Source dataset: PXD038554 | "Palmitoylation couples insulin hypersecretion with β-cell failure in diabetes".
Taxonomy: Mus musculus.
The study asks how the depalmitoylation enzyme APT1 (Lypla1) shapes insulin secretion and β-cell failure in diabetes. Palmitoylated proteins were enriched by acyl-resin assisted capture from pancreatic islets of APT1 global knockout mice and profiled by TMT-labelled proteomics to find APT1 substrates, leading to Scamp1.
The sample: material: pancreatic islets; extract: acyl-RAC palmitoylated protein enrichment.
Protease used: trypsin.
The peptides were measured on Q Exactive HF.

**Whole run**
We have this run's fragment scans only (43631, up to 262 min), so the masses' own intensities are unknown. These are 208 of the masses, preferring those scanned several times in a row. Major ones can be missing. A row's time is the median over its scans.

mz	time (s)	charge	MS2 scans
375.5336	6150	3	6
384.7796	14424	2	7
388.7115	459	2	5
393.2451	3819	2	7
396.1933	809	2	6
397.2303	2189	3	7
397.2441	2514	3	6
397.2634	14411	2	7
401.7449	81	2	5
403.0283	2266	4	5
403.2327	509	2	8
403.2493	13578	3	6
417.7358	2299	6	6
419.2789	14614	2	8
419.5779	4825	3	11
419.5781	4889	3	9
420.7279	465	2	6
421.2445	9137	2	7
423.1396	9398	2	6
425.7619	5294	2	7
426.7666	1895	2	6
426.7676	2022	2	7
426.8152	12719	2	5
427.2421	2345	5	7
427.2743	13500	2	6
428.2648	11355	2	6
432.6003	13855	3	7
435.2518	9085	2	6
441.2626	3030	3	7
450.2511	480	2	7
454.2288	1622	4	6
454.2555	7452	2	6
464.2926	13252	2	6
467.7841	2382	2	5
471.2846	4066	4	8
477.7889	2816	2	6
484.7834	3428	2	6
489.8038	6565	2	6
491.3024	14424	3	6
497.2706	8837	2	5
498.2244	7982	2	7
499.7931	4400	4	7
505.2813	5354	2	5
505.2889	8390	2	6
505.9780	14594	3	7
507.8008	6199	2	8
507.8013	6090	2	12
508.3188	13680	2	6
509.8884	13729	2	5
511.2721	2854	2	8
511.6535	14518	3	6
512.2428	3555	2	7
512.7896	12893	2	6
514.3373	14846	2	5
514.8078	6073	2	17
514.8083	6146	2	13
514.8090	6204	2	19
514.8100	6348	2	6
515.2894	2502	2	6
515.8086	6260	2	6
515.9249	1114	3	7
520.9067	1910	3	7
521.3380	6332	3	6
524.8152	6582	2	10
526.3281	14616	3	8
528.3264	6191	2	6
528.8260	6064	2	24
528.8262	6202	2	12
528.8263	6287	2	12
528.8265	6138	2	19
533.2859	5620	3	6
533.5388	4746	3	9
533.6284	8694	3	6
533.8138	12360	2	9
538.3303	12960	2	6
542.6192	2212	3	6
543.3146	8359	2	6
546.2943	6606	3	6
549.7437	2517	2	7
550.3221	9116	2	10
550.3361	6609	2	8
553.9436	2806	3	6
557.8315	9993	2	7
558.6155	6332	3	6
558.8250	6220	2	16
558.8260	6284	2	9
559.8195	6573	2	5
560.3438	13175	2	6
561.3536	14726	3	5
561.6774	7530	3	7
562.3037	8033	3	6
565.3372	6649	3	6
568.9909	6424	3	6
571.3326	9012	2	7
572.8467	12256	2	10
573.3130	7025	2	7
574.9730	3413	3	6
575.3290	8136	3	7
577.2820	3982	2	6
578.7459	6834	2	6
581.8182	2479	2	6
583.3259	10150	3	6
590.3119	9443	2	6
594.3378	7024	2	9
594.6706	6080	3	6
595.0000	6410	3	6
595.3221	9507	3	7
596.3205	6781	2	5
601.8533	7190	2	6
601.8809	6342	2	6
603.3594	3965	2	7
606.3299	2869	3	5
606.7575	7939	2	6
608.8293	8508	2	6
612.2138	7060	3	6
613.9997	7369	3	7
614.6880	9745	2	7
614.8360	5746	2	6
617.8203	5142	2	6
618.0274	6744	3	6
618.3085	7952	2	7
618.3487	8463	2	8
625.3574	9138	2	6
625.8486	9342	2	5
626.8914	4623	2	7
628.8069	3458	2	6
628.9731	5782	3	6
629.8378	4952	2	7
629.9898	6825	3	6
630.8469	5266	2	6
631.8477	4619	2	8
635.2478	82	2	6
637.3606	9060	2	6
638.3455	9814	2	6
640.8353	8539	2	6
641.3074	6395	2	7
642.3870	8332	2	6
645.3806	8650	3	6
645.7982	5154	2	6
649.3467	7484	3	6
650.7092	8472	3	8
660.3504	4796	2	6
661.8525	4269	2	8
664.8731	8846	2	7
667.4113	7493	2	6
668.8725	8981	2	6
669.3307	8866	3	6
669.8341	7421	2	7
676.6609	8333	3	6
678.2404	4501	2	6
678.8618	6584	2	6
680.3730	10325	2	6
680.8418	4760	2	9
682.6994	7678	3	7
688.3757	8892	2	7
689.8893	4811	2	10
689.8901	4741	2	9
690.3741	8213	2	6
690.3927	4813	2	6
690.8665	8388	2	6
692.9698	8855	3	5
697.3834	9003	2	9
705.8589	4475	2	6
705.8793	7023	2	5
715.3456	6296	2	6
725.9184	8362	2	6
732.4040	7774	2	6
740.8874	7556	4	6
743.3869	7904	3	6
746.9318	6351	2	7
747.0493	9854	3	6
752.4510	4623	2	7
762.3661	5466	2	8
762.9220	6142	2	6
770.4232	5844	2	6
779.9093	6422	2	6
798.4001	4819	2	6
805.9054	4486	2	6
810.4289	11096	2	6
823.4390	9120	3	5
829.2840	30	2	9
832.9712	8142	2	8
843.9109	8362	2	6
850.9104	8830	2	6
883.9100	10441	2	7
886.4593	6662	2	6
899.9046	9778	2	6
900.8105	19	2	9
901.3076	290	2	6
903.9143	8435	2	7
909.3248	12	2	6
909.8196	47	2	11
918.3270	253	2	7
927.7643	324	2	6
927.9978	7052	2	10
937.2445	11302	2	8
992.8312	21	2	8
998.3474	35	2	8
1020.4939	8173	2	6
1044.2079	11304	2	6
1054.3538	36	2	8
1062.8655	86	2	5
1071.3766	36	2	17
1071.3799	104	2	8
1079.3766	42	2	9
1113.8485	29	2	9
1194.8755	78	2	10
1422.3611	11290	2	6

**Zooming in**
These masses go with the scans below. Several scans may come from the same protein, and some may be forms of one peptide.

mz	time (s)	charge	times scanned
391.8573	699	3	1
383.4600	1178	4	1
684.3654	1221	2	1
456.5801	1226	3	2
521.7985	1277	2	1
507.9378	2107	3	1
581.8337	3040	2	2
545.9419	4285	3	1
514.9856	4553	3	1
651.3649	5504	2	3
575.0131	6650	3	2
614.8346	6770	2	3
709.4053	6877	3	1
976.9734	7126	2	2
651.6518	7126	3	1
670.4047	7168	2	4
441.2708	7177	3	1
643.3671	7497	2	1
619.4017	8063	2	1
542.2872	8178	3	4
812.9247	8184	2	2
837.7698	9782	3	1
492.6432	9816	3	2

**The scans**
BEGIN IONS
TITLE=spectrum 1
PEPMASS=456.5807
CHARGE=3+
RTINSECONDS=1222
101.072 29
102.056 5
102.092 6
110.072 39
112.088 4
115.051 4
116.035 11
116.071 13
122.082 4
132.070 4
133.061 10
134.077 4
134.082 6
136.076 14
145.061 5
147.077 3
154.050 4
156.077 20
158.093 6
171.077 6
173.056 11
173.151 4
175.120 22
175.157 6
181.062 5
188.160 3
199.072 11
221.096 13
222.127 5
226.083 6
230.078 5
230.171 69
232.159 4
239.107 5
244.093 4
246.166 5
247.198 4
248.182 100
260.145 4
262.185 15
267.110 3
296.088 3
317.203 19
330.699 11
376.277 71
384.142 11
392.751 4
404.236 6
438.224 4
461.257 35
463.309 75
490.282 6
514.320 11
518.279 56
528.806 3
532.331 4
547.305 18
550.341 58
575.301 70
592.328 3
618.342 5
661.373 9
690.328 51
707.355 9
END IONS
Leading candidate: [TMT6plex]-SSGGGDQSSK[TMT6plex]
Certainty: confident
Fragment annotation: y2 = 463.31; y1 = 376.28; b5 = 575.30; intact tag = 230.17; y3 = 550.34; b4 = 518.28; b6 = 690.33; b3 = 461.26; immonium Q = 101.07; b1 = 317.20; a5 = 547.31; y4-H2O^2 = 330.70; int GD = 173.06; y4-NH3 = 661.37; a4 = 490.28; b2 = 404.24; int GGD = 230.08; int SG = 145.06; y3-H2O = 532.33; y2^2 = 232.16; int GG = 115.05; int DQ = 244.09

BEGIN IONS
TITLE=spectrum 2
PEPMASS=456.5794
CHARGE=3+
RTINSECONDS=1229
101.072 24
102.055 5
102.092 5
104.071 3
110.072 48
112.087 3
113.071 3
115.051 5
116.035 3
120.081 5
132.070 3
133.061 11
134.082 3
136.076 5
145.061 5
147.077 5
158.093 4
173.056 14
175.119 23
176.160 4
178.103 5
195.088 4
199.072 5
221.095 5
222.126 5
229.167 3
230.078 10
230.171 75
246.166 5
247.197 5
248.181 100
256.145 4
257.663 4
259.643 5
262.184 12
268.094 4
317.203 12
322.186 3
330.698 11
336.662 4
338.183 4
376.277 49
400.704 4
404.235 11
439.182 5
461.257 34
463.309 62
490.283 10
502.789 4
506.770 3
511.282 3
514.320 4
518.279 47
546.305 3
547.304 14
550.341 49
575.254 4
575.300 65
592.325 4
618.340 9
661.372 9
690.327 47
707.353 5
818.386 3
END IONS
Same precursor as scan 1 and at about the same time. Recurring here: that scan's b2, b3, b4, b5, b6, y1, y2 and y3.
Leading candidate: [TMT6plex]-SSGGGDQSSK[TMT6plex]
Certainty: confident
Fragment annotation: intact tag = 230.17; b5 = 575.30; y2 = 463.31; y1 = 376.28; y3 = 550.34; b4 = 518.28; b6 = 690.33; b3 = 461.26; immonium Q = 101.07; int GD = 173.06; a5 = 547.30; b1 = 317.20; b2 = 404.24; y4-H2O^2 = 330.70; a4 = 490.28; int GGD = 230.08; y4-NH3 = 661.37; int GG = 115.05; int SG = 145.06; b7 = 818.39

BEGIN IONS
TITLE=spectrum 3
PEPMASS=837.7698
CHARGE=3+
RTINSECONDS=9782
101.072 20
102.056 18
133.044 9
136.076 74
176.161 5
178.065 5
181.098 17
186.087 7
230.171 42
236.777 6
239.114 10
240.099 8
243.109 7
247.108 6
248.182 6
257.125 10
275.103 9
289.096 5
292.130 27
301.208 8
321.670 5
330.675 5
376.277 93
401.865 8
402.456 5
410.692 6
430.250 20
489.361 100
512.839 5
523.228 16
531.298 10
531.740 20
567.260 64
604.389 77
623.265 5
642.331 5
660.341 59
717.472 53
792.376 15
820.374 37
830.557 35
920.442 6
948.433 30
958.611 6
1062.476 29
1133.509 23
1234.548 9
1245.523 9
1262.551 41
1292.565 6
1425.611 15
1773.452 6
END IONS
Leading candidate: [TMT6plex]-AETEC[Carbamidomethyl]QNAEYQQLLDIK[TMT6plex]
Certainty: confident
Fragment annotation: y2 = 489.36; y1 = 376.28; y3 = 604.39; immonium Y = 136.08; b4 = 660.34; y4 = 717.47; intact tag = 230.17; b9 = 1262.55; b5 = 820.37; y5 = 830.56; b6 = 948.43; b7 = 1062.48; int YQ = 292.13; b8 = 1133.51; immonium Q = 101.07; b2 = 430.25; immonium E = 102.06; b10 = 1425.61; a5 = 792.38; b3 = 531.30; int QQ = 257.13; b9-NH3 = 1245.52; immonium C(cam) = 133.04; b1 = 301.21; int QN = 243.11; int NA = 186.09; y6 = 958.61; a6 = 920.44; int C[Carbamidomethyl]Q = 289.10; b4-H2O = 642.33

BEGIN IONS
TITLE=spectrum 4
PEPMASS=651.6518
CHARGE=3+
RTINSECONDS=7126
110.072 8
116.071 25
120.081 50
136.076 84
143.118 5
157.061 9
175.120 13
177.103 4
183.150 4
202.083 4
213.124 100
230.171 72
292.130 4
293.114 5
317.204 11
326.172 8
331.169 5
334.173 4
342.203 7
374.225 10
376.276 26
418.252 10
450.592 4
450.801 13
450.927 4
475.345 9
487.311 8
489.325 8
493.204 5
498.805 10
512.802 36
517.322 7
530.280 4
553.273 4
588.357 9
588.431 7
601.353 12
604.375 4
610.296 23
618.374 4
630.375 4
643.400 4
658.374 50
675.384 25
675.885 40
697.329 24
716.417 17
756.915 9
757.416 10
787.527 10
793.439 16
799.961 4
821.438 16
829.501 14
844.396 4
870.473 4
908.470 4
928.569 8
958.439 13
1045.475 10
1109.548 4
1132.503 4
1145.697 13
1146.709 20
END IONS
Leading candidate: [TMT6plex]-GSLGGGYSSGGFSGGSFSR
Certainty: confident
Fragment annotation: immonium Y = 136.08; intact tag = 230.17; b6 = 658.37; immonium F = 120.08; y7 = 697.33; y6 = 610.30; b7 = 821.44; a7 = 793.44; y1 = 175.12; y10 = 958.44; b5 = 601.35; b2 = 374.23; y11 = 1045.48; b3 = 487.31; b11 = 1109.55; b8 = 908.47; y5 = 553.27; y12 = 1132.50; y8 = 844.40; int GFS = 292.13; int SGG = 202.08; a6 = 630.38

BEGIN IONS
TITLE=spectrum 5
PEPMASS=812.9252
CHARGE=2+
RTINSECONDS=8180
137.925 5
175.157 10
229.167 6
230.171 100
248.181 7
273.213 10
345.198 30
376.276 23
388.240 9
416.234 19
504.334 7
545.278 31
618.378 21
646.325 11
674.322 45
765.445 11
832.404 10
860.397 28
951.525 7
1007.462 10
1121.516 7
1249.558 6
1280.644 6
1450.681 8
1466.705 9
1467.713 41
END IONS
Leading candidate: [TMT6plex]-DAEEWFNQK[TMT6plex]
Certainty: confident
Fragment annotation: intact tag = 230.17; b4 = 674.32; b3 = 545.28; b1 = 345.20; b5 = 860.40; y1 = 376.28; y3 = 618.38; b2 = 416.23; y4 = 765.45; a4 = 646.33; b6 = 1007.46; a5 = 832.40; a2 = 388.24; y2 = 504.33; b7 = 1121.52; y5 = 951.53; b8 = 1249.56; y8 = 1280.64

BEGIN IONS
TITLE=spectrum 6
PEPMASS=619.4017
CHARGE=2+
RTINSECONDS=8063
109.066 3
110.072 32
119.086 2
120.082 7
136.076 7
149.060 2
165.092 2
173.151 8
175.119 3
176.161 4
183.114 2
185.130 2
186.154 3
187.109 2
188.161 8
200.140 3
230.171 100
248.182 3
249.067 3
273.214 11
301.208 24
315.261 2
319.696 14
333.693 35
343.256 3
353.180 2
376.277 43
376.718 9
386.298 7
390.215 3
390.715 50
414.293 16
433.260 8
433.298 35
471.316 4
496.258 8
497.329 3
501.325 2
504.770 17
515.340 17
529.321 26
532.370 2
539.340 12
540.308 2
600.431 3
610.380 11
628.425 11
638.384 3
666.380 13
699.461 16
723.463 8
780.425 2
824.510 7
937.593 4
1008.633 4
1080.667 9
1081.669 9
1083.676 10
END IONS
Leading candidate: [TMT6plex]-ALTLAYK[TMT6plex]
Certainty: confident
Fragment annotation: intact tag = 230.17; y1 = 376.28; b1 = 301.21; b3 = 515.34; b5 = 699.46; b2 = 414.29; y2 = 539.34; y3 = 610.38; a1 = 273.21; b4 = 628.43; y4 = 723.46; immonium Y = 136.08; a2 = 386.30; y5 = 824.51; y6 = 937.59; a4 = 600.43; b3-H2O = 497.33

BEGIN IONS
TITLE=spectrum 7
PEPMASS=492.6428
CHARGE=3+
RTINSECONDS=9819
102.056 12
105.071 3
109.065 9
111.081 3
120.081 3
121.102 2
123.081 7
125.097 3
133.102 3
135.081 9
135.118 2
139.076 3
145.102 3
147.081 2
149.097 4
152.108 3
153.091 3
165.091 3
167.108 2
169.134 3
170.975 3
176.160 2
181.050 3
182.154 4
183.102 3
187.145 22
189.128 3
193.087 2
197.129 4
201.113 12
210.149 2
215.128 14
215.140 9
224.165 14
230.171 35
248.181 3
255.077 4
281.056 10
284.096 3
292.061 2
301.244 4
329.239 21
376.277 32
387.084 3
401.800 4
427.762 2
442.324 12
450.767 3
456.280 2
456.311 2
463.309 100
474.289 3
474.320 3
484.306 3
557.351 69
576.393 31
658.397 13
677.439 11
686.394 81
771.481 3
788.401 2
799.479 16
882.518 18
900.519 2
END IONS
Leading candidate: [TMT6plex]-VLDELTLSK[TMT6plex]
Certainty: confident
Fragment annotation: y2 = 463.31; b4 = 686.39; b3 = 557.35; intact tag = 230.17; y1 = 376.28; y3 = 576.39; int LT-CO = 187.15; b1 = 329.24; b6-H2O = 882.52; b5 = 799.48; a4 = 658.40; immonium E = 102.06; b2 = 442.32; y4 = 677.44; int LT = 215.14; int LT-H2O = 197.13; a1 = 301.24; a5 = 771.48; b6 = 900.52

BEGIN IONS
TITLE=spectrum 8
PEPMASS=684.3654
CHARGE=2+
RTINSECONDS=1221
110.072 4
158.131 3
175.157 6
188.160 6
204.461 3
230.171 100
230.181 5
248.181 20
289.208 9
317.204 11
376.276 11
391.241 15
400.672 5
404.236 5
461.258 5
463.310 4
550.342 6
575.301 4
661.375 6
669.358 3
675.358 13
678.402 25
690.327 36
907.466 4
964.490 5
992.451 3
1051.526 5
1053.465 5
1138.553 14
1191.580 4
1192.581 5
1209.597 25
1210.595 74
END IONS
The same neutral mass as scan 2, at another charge and at about the same time. The peaks in common include that scan's b1, b2, b3, b5, b6, y1, y2 and y3.
Leading candidate: [TMT6plex]-SSGGGDQSSK[TMT6plex]
Certainty: confident
Fragment annotation: intact tag = 230.17; b6 = 690.33; y4 = 678.40; parent-H2O^2 = 675.36; b1 = 317.20; y1 = 376.28; a1 = 289.21; y4-NH3 = 661.38; y3 = 550.34; b2 = 404.24; y9 = 1051.53; b3 = 461.26; y8 = 964.49; b5 = 575.30; y2 = 463.31; y7 = 907.47; b9 = 992.45

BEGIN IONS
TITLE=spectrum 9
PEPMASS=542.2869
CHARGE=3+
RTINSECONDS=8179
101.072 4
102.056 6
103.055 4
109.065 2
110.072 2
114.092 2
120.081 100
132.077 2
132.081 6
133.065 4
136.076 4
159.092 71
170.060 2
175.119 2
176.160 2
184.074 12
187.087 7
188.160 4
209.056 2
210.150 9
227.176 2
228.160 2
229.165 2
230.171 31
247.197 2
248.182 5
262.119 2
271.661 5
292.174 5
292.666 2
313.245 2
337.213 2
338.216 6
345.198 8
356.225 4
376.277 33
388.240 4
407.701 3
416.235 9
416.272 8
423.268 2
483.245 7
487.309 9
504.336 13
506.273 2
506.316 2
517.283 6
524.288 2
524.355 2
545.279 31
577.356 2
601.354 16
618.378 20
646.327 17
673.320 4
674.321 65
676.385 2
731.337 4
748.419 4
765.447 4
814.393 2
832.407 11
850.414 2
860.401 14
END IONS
The same neutral mass as scan 5, in a different charge state and at about the same time. Shared peaks include that scan's b2, b3, b4, b5, y1, y2, y3 and y4.
Leading candidate: [TMT6plex]-DAEEWFNQK[TMT6plex]
Certainty: confident
Fragment annotation: immonium F = 120.08; immonium W = 159.09; b4 = 674.32; y1 = 376.28; b3 = 545.28; intact tag = 230.17; y3 = 618.38; a4 = 646.33; y3-NH3 = 601.35; b5 = 860.40; y2 = 504.34; a5 = 832.41; y2-NH3 = 487.31; b2 = 416.24; b1 = 345.20; a3 = 517.28; immonium E = 102.06; immonium Q = 101.07; a2 = 388.24; y4 = 765.45; y4-NH3 = 748.42; int FN = 262.12

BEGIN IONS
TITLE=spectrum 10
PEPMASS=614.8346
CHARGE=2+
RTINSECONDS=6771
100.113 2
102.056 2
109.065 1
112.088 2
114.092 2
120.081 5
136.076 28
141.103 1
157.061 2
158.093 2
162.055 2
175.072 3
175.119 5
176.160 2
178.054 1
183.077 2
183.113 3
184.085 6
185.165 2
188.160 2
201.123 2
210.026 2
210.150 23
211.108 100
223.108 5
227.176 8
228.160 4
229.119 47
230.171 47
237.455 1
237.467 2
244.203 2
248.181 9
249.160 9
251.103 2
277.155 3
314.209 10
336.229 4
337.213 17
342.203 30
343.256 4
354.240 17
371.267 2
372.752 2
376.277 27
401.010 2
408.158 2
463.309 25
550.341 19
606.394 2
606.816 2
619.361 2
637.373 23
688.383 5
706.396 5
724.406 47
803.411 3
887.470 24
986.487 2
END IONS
Leading candidate: [Acetyl]-SVLYSSSSK[TMT6plex]
Certainty: confident
Fragment annotation: b2-H2O = 211.11; y5 = 724.41; b2 = 229.12; intact tag = 230.17; b3 = 342.20; immonium Y = 136.08; y1 = 376.28; y2 = 463.31; y6 = 887.47; y4 = 637.37; y3 = 550.34; a3 = 314.21; int LY-CO = 249.16; y5-H2O = 706.40; int YS-CO = 223.11; int LY = 277.16; int SS = 175.07; int YS = 251.10; y4-H2O = 619.36; a2 = 201.12; a1 = 102.06; int SS-H2O = 157.06

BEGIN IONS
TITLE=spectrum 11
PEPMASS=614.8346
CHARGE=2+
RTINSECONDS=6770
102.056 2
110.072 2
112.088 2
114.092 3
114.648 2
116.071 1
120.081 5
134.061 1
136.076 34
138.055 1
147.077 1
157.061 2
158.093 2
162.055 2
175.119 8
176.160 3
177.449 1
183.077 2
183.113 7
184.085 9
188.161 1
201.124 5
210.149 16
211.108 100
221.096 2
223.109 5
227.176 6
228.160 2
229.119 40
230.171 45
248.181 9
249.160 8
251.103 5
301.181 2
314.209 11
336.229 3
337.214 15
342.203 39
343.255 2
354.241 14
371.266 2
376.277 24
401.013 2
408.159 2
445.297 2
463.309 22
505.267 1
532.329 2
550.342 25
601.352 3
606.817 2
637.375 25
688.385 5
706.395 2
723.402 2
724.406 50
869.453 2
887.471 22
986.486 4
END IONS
The same precursor as scan 10 and at about the same time. Shared peaks include scan 10's b2, b3, y1, y2, y3, y4, y5 and y6.
Leading candidate: [Acetyl]-SVLYSSSSK[TMT6plex]
Certainty: confident
Fragment annotation: b2-H2O = 211.11; y5 = 724.41; intact tag = 230.17; b2 = 229.12; b3 = 342.20; immonium Y = 136.08; y4 = 637.38; y3 = 550.34; y1 = 376.28; y6 = 887.47; y2 = 463.31; a3 = 314.21; int YS = 251.10; int YS-CO = 223.11; a2 = 201.12; y5-H2O = 706.40; y3-H2O = 532.33; y6-H2O = 869.45; a1 = 102.06; y2-H2O = 445.30; b4 = 505.27

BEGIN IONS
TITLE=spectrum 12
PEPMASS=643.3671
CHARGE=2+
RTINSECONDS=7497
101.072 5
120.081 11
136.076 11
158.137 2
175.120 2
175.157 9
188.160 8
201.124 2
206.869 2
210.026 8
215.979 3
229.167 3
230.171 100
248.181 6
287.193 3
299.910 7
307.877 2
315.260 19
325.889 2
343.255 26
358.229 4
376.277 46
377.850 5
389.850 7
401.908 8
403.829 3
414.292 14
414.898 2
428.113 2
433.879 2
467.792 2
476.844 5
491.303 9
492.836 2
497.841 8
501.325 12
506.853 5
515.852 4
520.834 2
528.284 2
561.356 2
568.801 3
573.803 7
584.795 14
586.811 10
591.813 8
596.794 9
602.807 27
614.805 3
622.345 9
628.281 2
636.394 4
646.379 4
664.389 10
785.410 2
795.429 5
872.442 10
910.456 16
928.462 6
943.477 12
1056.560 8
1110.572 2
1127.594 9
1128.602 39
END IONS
Leading candidate: [TMT6plex]-LASYMDK[TMT6plex]
Certainty: confident
Fragment annotation: intact tag = 230.17; y1 = 376.28; b1 = 343.26; a1 = 315.26; b6 = 910.46; b2 = 414.29; b3 = 501.33; y6 = 943.48; immonium Y = 136.08; b4 = 664.39; y5 = 872.44; y3 = 622.35; y2 = 491.30; b5 = 795.43; b4-H2O = 646.38; a4 = 636.39; y4 = 785.41

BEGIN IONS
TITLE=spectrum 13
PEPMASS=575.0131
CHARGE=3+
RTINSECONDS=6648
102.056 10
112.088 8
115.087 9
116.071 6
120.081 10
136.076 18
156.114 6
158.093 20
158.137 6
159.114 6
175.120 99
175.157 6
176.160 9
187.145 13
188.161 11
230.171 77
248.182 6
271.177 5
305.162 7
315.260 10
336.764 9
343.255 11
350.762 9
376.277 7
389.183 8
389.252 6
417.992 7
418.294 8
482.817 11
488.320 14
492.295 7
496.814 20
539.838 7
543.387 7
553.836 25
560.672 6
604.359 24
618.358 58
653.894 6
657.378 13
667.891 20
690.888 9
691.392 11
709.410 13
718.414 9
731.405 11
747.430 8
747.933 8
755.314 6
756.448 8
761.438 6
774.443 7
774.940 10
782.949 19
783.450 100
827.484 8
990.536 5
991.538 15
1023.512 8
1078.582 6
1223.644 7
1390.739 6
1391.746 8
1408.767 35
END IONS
Leading candidate: [TMT6plex]-LK[TMT6plex]YENEVTLR
Certainty: confident
Fragment annotation: y1 = 175.12; intact tag = 230.17; b6^2 = 618.36; b5^2 = 553.84; y1-NH3 = 158.09; b4^2 = 496.81; b7^2 = 667.89; immonium Y = 136.08; y4 = 488.32; b8-H2O^2 = 709.41; y9^2 isotope = 691.39; y6 = 731.41; b1 = 343.26; immonium E = 102.06; a1 = 315.26; y9^2 = 690.89; b8^2 = 718.41; b2^2 = 350.76; immonium R-NH3 = 112.09; y8 = 1023.51; y3 = 389.25; y2-NH3 = 271.18

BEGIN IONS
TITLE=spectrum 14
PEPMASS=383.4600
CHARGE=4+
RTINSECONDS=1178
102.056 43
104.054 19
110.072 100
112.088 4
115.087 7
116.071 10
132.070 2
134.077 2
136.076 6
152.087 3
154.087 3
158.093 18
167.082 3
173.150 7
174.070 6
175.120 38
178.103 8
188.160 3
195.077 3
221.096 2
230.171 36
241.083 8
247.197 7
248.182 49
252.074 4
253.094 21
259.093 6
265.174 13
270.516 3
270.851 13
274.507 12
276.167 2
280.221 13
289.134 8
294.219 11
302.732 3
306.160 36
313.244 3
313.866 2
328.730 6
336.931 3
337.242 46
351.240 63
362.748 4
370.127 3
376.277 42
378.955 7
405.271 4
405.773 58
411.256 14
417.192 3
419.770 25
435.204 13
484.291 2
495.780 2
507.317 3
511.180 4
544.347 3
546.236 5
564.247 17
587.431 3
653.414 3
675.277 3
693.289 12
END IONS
Leading candidate: [TMT6plex]-K[TMT6plex]NHEEEMR
Certainty: confident
Fragment annotation: immonium H = 110.07; b2^2 = 351.24; immonium E = 102.06; y1 = 175.12; y2 = 306.16; intact tag = 230.17; b3^2 = 419.77; immonium M = 104.05; y1-NH3 = 158.09; y4 = 564.25; b3-NH3^2 = 411.26; y3 = 435.20; y5 = 693.29; b1^2 = 294.22; y2-NH3 = 289.13; int EE-H2O = 241.08; parent-H2O^4 = 378.96; int EE = 259.09; y4-H2O = 546.24; immonium R-NH3 = 112.09; y3-H2O = 417.19; y5-H2O = 675.28; b1 = 587.43; b4^2 = 484.29

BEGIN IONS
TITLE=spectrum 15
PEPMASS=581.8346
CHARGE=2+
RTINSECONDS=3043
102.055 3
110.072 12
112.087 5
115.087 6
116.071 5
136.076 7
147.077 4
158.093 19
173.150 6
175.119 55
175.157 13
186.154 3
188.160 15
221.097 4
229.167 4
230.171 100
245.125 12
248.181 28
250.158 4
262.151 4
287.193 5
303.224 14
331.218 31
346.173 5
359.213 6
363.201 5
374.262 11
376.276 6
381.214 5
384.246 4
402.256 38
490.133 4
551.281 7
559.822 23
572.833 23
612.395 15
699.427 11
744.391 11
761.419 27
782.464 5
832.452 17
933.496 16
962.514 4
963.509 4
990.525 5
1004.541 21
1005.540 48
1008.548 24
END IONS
Leading candidate: [TMT6plex]-TAPLSTTSR
Certainty: confident
Fragment annotation: intact tag = 230.17; y1 = 175.12; b2 = 402.26; b1 = 331.22; y7 = 761.42; parent-H2O^2 = 572.83; y1-NH3 = 158.09; y8 = 832.45; b4 = 612.40; a1 = 303.22; y2-NH3 = 245.13; b5 = 699.43; a2 = 374.26; y7-NH3 = 744.39; y5 = 551.28; y3 = 363.20; b6-H2O = 782.46; y3-NH3 = 346.17; immonium R-NH3 = 112.09; y7^2 = 381.21; y2 = 262.15; b2-H2O = 384.25

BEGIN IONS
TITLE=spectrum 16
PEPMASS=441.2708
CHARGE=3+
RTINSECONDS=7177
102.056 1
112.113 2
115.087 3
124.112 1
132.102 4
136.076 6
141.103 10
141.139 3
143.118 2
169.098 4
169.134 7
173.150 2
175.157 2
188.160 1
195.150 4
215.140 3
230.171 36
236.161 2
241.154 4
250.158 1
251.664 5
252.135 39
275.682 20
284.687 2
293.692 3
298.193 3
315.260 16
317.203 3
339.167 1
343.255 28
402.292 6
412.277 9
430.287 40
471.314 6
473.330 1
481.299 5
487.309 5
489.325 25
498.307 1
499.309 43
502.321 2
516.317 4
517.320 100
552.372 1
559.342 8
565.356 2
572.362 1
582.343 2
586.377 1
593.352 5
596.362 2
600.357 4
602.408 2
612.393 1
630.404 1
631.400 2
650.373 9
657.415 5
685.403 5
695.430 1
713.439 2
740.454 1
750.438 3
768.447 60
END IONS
Leading candidate: [TMT6plex]-SLYGLGGS[Dehydrated]K[TMT6plex]
Certainty: probable
Fragment annotation: b2 = 430.29; intact tag = 230.17; b2-H2O = 412.28; b4 = 650.37; y4 = 559.34; immonium Y = 136.08; a2 = 402.29; y3^2 = 251.66; b3 = 593.35; b1 = 317.20; a3 = 565.36; y3 = 502.32

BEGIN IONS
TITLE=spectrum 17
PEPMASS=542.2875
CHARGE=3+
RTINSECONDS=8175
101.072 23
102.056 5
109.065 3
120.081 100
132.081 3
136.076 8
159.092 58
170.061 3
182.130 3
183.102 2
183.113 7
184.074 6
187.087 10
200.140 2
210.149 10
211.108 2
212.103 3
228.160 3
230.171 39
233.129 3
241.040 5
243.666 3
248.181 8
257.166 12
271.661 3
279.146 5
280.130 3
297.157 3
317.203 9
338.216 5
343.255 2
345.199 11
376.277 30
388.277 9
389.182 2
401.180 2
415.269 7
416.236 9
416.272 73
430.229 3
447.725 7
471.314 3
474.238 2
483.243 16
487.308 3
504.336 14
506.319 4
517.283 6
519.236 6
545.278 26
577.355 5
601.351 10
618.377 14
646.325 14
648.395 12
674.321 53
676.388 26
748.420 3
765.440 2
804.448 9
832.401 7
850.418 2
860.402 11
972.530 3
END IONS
Same precursor as scan 9 and at about the same time. Recurring here: scan 9's b1, b2, b3, b4, b5, y1, y2 and y3.
Leading candidate: [TMT6plex]-DAEEWFNQK[TMT6plex]
Certainty: confident
Fragment annotation: immonium F = 120.08; immonium W = 159.09; b4 = 674.32; intact tag = 230.17; y1 = 376.28; b3 = 545.28; immonium Q = 101.07; y2 = 504.34; a4 = 646.33; y3 = 618.38; b1 = 345.20; b5 = 860.40; y3-NH3 = 601.35; a1 = 317.20; b2 = 416.24; a5 = 832.40; a3 = 517.28; immonium E = 102.06; y2-NH3 = 487.31; y4-NH3 = 748.42

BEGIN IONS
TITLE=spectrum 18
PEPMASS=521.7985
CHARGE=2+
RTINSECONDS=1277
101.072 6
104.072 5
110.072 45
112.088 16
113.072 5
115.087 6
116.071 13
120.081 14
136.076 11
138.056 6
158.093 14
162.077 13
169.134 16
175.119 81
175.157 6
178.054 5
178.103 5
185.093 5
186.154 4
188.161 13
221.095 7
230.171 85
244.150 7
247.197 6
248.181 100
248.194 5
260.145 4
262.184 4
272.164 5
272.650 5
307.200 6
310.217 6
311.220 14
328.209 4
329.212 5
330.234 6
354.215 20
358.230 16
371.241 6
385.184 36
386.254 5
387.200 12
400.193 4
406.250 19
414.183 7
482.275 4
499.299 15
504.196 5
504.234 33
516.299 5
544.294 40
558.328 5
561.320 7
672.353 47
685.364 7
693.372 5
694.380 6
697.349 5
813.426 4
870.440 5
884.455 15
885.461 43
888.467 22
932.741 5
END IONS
Leading candidate: [TMT6plex]-QGEQPVR
Certainty: probable
Fragment annotation: intact tag = 230.17; y1 = 175.12; b4 = 672.35; b3 = 544.29; y3-NH3 = 354.22; immonium R-NH3 = 112.09; b1 = 358.23; y4 = 499.30; y1-NH3 = 158.09; y6 = 685.36; immonium Q = 101.07; y3 = 371.24; a1 = 330.23; a3 = 516.30; y4-NH3 = 482.28

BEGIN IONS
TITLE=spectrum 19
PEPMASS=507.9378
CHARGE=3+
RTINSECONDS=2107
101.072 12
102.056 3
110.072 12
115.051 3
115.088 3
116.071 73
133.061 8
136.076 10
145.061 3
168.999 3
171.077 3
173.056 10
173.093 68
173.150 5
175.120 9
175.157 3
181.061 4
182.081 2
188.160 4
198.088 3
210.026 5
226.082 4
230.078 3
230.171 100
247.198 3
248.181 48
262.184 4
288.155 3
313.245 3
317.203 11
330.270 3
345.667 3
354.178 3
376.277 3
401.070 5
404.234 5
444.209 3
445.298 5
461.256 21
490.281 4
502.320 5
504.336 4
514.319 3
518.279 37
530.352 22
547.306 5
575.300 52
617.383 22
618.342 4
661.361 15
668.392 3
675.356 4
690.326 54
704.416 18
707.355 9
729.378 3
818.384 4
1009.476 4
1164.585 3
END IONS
Compared with scan 1, this peptide measures about 154.07 Da heavier. The peaks in common include that scan's b1, b2, b3, b4, b5 and b6. Shifted by that mass: that scan's y1 to 530.35 (y3 here), y2 to 617.38 (y4 here), y3 to 704.42 (y5 here).
Leading candidate: [TMT6plex]-SSGGGDQSSK[TMT6plex]GP
Certainty: confident
Fragment annotation: intact tag = 230.17; y1 = 116.07; y2 = 173.09; b6 = 690.33; b5 = 575.30; b4 = 518.28; y3 = 530.35; y4 = 617.38; b3 = 461.26; y5 = 704.42; immonium Q = 101.07; b1 = 317.20; int GD = 173.06; int SK[TMT6plex] = 445.30; b2 = 404.23; int SK[TMT6plex]G = 502.32; a5 = 547.31; b7 = 818.38; b10^2 = 675.36; a4 = 490.28; int GGD = 230.08; int SG = 145.06; int GG = 115.05

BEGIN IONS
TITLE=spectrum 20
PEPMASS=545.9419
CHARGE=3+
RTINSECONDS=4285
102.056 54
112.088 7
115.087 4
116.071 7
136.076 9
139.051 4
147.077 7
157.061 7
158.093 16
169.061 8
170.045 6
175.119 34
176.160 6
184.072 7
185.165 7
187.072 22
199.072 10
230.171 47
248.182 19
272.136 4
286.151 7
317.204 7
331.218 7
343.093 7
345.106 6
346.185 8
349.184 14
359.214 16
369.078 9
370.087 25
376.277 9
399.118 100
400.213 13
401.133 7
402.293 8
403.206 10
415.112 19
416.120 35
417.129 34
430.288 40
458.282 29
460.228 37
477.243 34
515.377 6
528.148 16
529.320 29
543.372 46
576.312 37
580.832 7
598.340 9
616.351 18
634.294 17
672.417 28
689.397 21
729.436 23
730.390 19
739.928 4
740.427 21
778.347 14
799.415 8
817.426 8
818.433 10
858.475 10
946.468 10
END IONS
Leading candidate: [TMT6plex]-SLLEGEGSSSGGGGGR
Certainty: confident
Fragment annotation: immonium E = 102.06; intact tag = 230.17; b3 = 543.37; b2 = 430.29; y6 = 460.23; y1 = 175.12; b4 = 672.42; b5 = 729.44; y8 = 634.29; y1-NH3 = 158.09; y10 = 778.35; b6 = 858.48; y5 = 403.21; a2 = 402.29; y4 = 346.19; immonium R-NH3 = 112.09; b1 = 317.20; a3 = 515.38; y3-NH3 = 272.14
Another precursor seems to contribute: [TMT6plex]-EVASNSELVQSSR (3+), giving y3 = 349.18; b2 = 458.28; y4 = 477.24; b3 = 529.32; y5 = 576.31; b4 = 616.35; y6 = 689.40; b6 = 817.43; b7 = 946.47

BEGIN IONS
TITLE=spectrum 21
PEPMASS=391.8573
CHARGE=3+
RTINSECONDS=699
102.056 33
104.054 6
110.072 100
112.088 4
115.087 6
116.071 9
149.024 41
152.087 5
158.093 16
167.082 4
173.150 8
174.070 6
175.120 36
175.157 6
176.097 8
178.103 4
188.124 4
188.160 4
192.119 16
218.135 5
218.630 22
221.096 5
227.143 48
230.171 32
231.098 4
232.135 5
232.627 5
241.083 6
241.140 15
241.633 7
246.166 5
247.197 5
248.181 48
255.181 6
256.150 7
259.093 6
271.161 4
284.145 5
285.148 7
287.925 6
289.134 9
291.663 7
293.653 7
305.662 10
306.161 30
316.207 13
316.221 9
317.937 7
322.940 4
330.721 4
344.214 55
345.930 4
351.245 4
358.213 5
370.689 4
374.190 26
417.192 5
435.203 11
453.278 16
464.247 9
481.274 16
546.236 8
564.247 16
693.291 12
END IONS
Relative to scan 14, the neutral mass is about 357.26 Da lighter. The peaks in common include that scan's y1, y2, y3, y4 and y5. Shifted by that mass, divided by the ion's charge: scan 14's b3^2 to 241.14 (b2^2 here), b4^2 to 305.66 (b3^2 here).
Leading candidate: [TMT6plex]-NHEEEMR
Certainty: confident
Fragment annotation: immonium H = 110.07; b1 = 344.21; y1 = 175.12; immonium E = 102.06; intact tag = 230.17; y2 = 306.16; b2 = 481.27; y1-NH3 = 158.09; y4 = 564.25; a2 = 453.28; b2^2 = 241.14; y5 = 693.29; y3 = 435.20; b3^2 = 305.66; b2-NH3 = 464.25; a1 = 316.22; y2-NH3 = 289.13; y4-H2O = 546.24; immonium M = 104.05; int EE = 259.09; int EE-H2O = 241.08; b2-H2O^2 = 232.14; y3-H2O = 417.19; b2-NH3^2 = 232.63; int EE-CO = 231.10; immonium R-NH3 = 112.09

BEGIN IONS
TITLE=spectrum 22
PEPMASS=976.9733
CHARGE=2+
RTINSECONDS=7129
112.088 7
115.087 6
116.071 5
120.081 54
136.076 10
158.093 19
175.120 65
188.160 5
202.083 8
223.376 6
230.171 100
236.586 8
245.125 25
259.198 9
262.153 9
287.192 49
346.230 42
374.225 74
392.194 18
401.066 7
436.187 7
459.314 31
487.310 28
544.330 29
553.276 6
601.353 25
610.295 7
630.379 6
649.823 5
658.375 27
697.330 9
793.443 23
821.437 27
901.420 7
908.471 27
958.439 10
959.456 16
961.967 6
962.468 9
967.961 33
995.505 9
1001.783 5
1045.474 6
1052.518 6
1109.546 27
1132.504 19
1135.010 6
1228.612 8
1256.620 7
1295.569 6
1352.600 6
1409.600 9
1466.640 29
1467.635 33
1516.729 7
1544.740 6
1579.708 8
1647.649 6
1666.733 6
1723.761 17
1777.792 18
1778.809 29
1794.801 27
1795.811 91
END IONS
Same neutral mass as scan 4, in a different charge state and at about the same time. The peaks in common include scan 4's b11, y1, y5, y6, y7, y10, y11 and y12.
Leading candidate: [TMT6plex]-GSLGGGYSSGGFSGGSFSR
Certainty: confident
Fragment annotation: intact tag = 230.17; b2 = 374.23; y1 = 175.12; immonium F = 120.08; b1 = 287.19; a2 = 346.23; parent-H2O^2 = 967.96; y16 isotope = 1467.64; a3 = 459.31; b18 = 1778.81; b4 = 544.33; y16 = 1466.64; b3 = 487.31; b7 = 821.44; b6 = 658.38; b8 = 908.47; b11 = 1109.55; y2-NH3 = 245.13; b5 = 601.35; a7 = 793.44; y1-NH3 = 158.09; y12 = 1132.50; y3-NH3 = 392.19; y10 = 958.44; immonium Y = 136.08; b9 = 995.51; y2 = 262.15; y7 = 697.33; y15 = 1409.60; a1 = 259.20; int SGG = 202.08; a12 = 1228.61; y17 = 1579.71; b12 = 1256.62; y6 = 610.30; y9 = 901.42; a16 = 1516.73; immonium R-NH3 = 112.09; y5 = 553.28; y13 = 1295.57; y14 = 1352.60; b10 = 1052.52; a6 = 630.38; b16 = 1544.74; y11 = 1045.47

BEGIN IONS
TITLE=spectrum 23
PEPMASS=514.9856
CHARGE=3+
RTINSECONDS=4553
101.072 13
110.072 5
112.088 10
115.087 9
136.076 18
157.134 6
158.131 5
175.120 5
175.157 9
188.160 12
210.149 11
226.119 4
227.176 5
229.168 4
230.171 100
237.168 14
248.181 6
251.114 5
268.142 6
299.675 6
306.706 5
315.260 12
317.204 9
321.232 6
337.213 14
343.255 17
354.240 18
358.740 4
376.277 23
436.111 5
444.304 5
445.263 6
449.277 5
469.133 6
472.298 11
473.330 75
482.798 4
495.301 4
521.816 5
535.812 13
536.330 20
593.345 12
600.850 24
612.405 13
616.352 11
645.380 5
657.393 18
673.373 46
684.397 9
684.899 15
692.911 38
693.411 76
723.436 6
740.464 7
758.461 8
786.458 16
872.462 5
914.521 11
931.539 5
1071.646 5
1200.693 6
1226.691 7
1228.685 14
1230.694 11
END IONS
Leading candidate: [TMT6plex]-LEGSGLQRPK[TMT6plex]
Certainty: confident
Fragment annotation: intact tag = 230.17; y2 = 473.33; b5 = 673.37; y9^2 = 600.85; y1 = 376.28; y8^2 = 536.33; b1 = 343.26; b6 = 786.46; y2^2 = 237.17; b8^2 = 535.81; immonium Q = 101.07; y3-NH3 = 612.41; a1 = 315.26; b2 = 472.30; b4 = 616.35; b7 = 914.52; immonium R-NH3 = 112.09; a6 = 758.46; y4-NH3 = 740.46; y9 = 1200.69; y8 = 1071.65; y3-NH3^2 = 306.71; a2 = 444.30; a5 = 645.38

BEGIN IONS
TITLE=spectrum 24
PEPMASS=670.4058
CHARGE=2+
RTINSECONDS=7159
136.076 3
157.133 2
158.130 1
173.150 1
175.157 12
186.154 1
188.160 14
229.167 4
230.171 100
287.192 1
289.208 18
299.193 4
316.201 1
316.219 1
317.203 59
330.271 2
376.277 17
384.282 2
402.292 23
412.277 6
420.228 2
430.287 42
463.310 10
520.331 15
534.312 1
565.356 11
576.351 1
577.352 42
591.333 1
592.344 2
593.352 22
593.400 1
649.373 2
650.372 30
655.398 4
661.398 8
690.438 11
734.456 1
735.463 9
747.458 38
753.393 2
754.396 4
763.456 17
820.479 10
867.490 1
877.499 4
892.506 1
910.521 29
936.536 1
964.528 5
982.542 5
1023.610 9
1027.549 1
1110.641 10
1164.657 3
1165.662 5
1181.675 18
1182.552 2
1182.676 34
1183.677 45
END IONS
Relative to scan 16, the neutral mass is about 18.01 Da heavier. The peaks in common include scan 16's b1, b2, b3 and b4. Moved by the same mass: scan 16's y3 to 520.33, y4 to 577.35.
Leading candidate: [TMT6plex]-SLYGLGGSK[TMT6plex]
Certainty: confident
Fragment annotation: intact tag = 230.17; b1 = 317.20; b2 = 430.29; y4 = 577.35; y6 = 747.46; b4 = 650.37; y7 = 910.52; a2 = 402.29; b3 = 593.35; a1 = 289.21; y1 = 376.28; b5 = 763.46; y3 = 520.33; a3 = 565.36; y5 = 690.44; b6 = 820.48; y2 = 463.31; a5 = 735.46; y8 = 1023.61; parent-H2O^2 = 661.40; b2-H2O = 412.28; b8 = 964.53; b7 = 877.50; immonium Y = 136.08; y7-H2O = 892.51; a8 = 936.54

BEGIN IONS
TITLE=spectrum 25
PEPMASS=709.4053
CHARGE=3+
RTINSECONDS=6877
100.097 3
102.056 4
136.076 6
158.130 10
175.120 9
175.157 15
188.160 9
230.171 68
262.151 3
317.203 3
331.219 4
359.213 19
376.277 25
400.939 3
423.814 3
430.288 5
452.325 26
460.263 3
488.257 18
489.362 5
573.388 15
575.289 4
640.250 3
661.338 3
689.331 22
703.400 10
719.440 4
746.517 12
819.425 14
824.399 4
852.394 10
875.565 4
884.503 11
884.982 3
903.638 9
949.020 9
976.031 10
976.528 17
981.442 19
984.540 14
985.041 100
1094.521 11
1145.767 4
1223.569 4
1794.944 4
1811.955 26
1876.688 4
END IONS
Leading candidate: [TMT6plex]-EESNYELEGK[TMT6plex]IK[TMT6plex]
Certainty: confident
Fragment annotation: intact tag = 230.17; y4^2 = 452.33; y1 = 376.28; b4 = 689.33; b1 = 359.21; b6 = 981.44; b2 = 488.26; y6^2 = 573.39; b10^2 = 819.43; y11^2 = 884.50; b7 = 1094.52; parent-H2O^3 = 703.40; b5 = 852.39; y4 = 903.64; immonium Y = 136.08; y2 = 489.36; y6 = 1145.77; b3 = 575.29; immonium E = 102.06; a1 = 331.22; y8^2 = 719.44; b8 = 1223.57; a5 = 824.40; y3^2 = 423.81; a4 = 661.34; a2 = 460.26

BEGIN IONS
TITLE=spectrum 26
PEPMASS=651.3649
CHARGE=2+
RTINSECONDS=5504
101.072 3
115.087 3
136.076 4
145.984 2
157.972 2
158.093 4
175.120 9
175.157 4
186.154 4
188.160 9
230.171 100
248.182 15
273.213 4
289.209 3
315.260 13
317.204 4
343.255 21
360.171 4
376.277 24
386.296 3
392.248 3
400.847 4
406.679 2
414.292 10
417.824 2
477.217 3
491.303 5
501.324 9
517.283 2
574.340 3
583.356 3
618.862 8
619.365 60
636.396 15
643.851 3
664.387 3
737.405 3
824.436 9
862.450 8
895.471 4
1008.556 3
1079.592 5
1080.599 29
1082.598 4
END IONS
Relative to scan 12, the neutral mass is about 16.00 Da heavier. The peaks in common include that scan's b1, b2, b3, b4, y1 and y2.
Leading candidate: [TMT6plex]-LASYM[Oxidation]DK[TMT6plex]
Certainty: confident
Fragment annotation: intact tag = 230.17; parent-CH4SO^2 = 619.37; y1 = 376.28; b1 = 343.26; a4 = 636.40; a1 = 315.26; b2 = 414.29; b3 = 501.32; y5-CH4SO = 824.44; b6-CH4SO = 862.45; y2 = 491.30; y6-CH4SO = 895.47; immonium Y = 136.08; y3-CH4SO = 574.34; b4 = 664.39; y4-CH4SO = 737.41; a2 = 386.30

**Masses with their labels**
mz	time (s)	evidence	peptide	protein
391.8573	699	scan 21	[TMT6plex]-NHEEEMR	Krt10 (or a close relative), a contaminant
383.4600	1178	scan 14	[TMT6plex]-K[TMT6plex]NHEEEMR	Krt10 (or a close relative), a contaminant
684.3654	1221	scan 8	[TMT6plex]-SSGGGDQSSK[TMT6plex]	Krt10 (or a close relative), a contaminant
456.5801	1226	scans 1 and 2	[TMT6plex]-SSGGGDQSSK[TMT6plex]	Krt10 (or a close relative), a contaminant
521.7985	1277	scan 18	[TMT6plex]-QGEQPVR	Atp2a3
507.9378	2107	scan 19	[TMT6plex]-SSGGGDQSSK[TMT6plex]GP	Krt10 (or a close relative), a contaminant
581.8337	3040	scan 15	[TMT6plex]-TAPLSTTSR	Atp2a3
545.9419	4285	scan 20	[TMT6plex]-SLLEGEGSSSGGGGGR	Krt10 (or a close relative), a contaminant
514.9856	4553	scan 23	[TMT6plex]-LEGSGLQRPK[TMT6plex]	-
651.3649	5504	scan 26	[TMT6plex]-LASYM[Oxidation]DK[TMT6plex]	Krt10 (or a close relative), a contaminant
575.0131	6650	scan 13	[TMT6plex]-LK[TMT6plex]YENEVTLR	Krt10 (or a close relative), a contaminant
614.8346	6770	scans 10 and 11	[Acetyl]-SVLYSSSSK[TMT6plex]	Krt10 (or a close relative), a contaminant
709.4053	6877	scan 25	[TMT6plex]-EESNYELEGK[TMT6plex]IK[TMT6plex]	-
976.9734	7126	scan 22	[TMT6plex]-GSLGGGYSSGGFSGGSFSR	Krt10 (or a close relative), a contaminant
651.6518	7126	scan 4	[TMT6plex]-GSLGGGYSSGGFSGGSFSR	Krt10 (or a close relative), a contaminant
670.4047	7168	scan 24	[TMT6plex]-SLYGLGGSK[TMT6plex]	-
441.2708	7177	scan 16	[TMT6plex]-SLYGLGGS[Dehydrated]K[TMT6plex]	-
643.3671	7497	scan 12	[TMT6plex]-LASYMDK[TMT6plex]	Krt10 (or a close relative), a contaminant
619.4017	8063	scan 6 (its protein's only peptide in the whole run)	[TMT6plex]-ALTLAYK[TMT6plex]	Cel (rests on one peptide)
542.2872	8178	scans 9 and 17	[TMT6plex]-DAEEWFNQK[TMT6plex]	Krt10 (or a close relative), a contaminant
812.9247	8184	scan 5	[TMT6plex]-DAEEWFNQK[TMT6plex]	Krt10 (or a close relative), a contaminant
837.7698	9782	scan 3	[TMT6plex]-AETEC[Carbamidomethyl]QNAEYQQLLDIK[TMT6plex]	Krt10 (or a close relative), a contaminant
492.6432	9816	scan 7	[TMT6plex]-VLDELTLSK[TMT6plex]	Krt10 (or a close relative), a contaminant

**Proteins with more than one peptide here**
- Scans 1, 2, 3, 4, 5, 7, 8, 9, 10, 11, 12, 13, 14, 17, 19, 20, 21, 22 and 26: 12 peptides of Keratin, type I cytoskeletal 10 (Krt10, P02535), a common contaminant. These scans cover residues 2-10, 33-51, 155-161, 234-243, 256-264, 283-290, 333-341, 421-437, 449-464 and 557-568 of its 570 residues.
- Scans 15 and 18: 2 peptides of Sarcoplasmic/endoplasmic reticulum calcium ATPase 3 (Atp2a3, Q64518). These scans cover residues 397-403 and 534-542 of its 999 residues.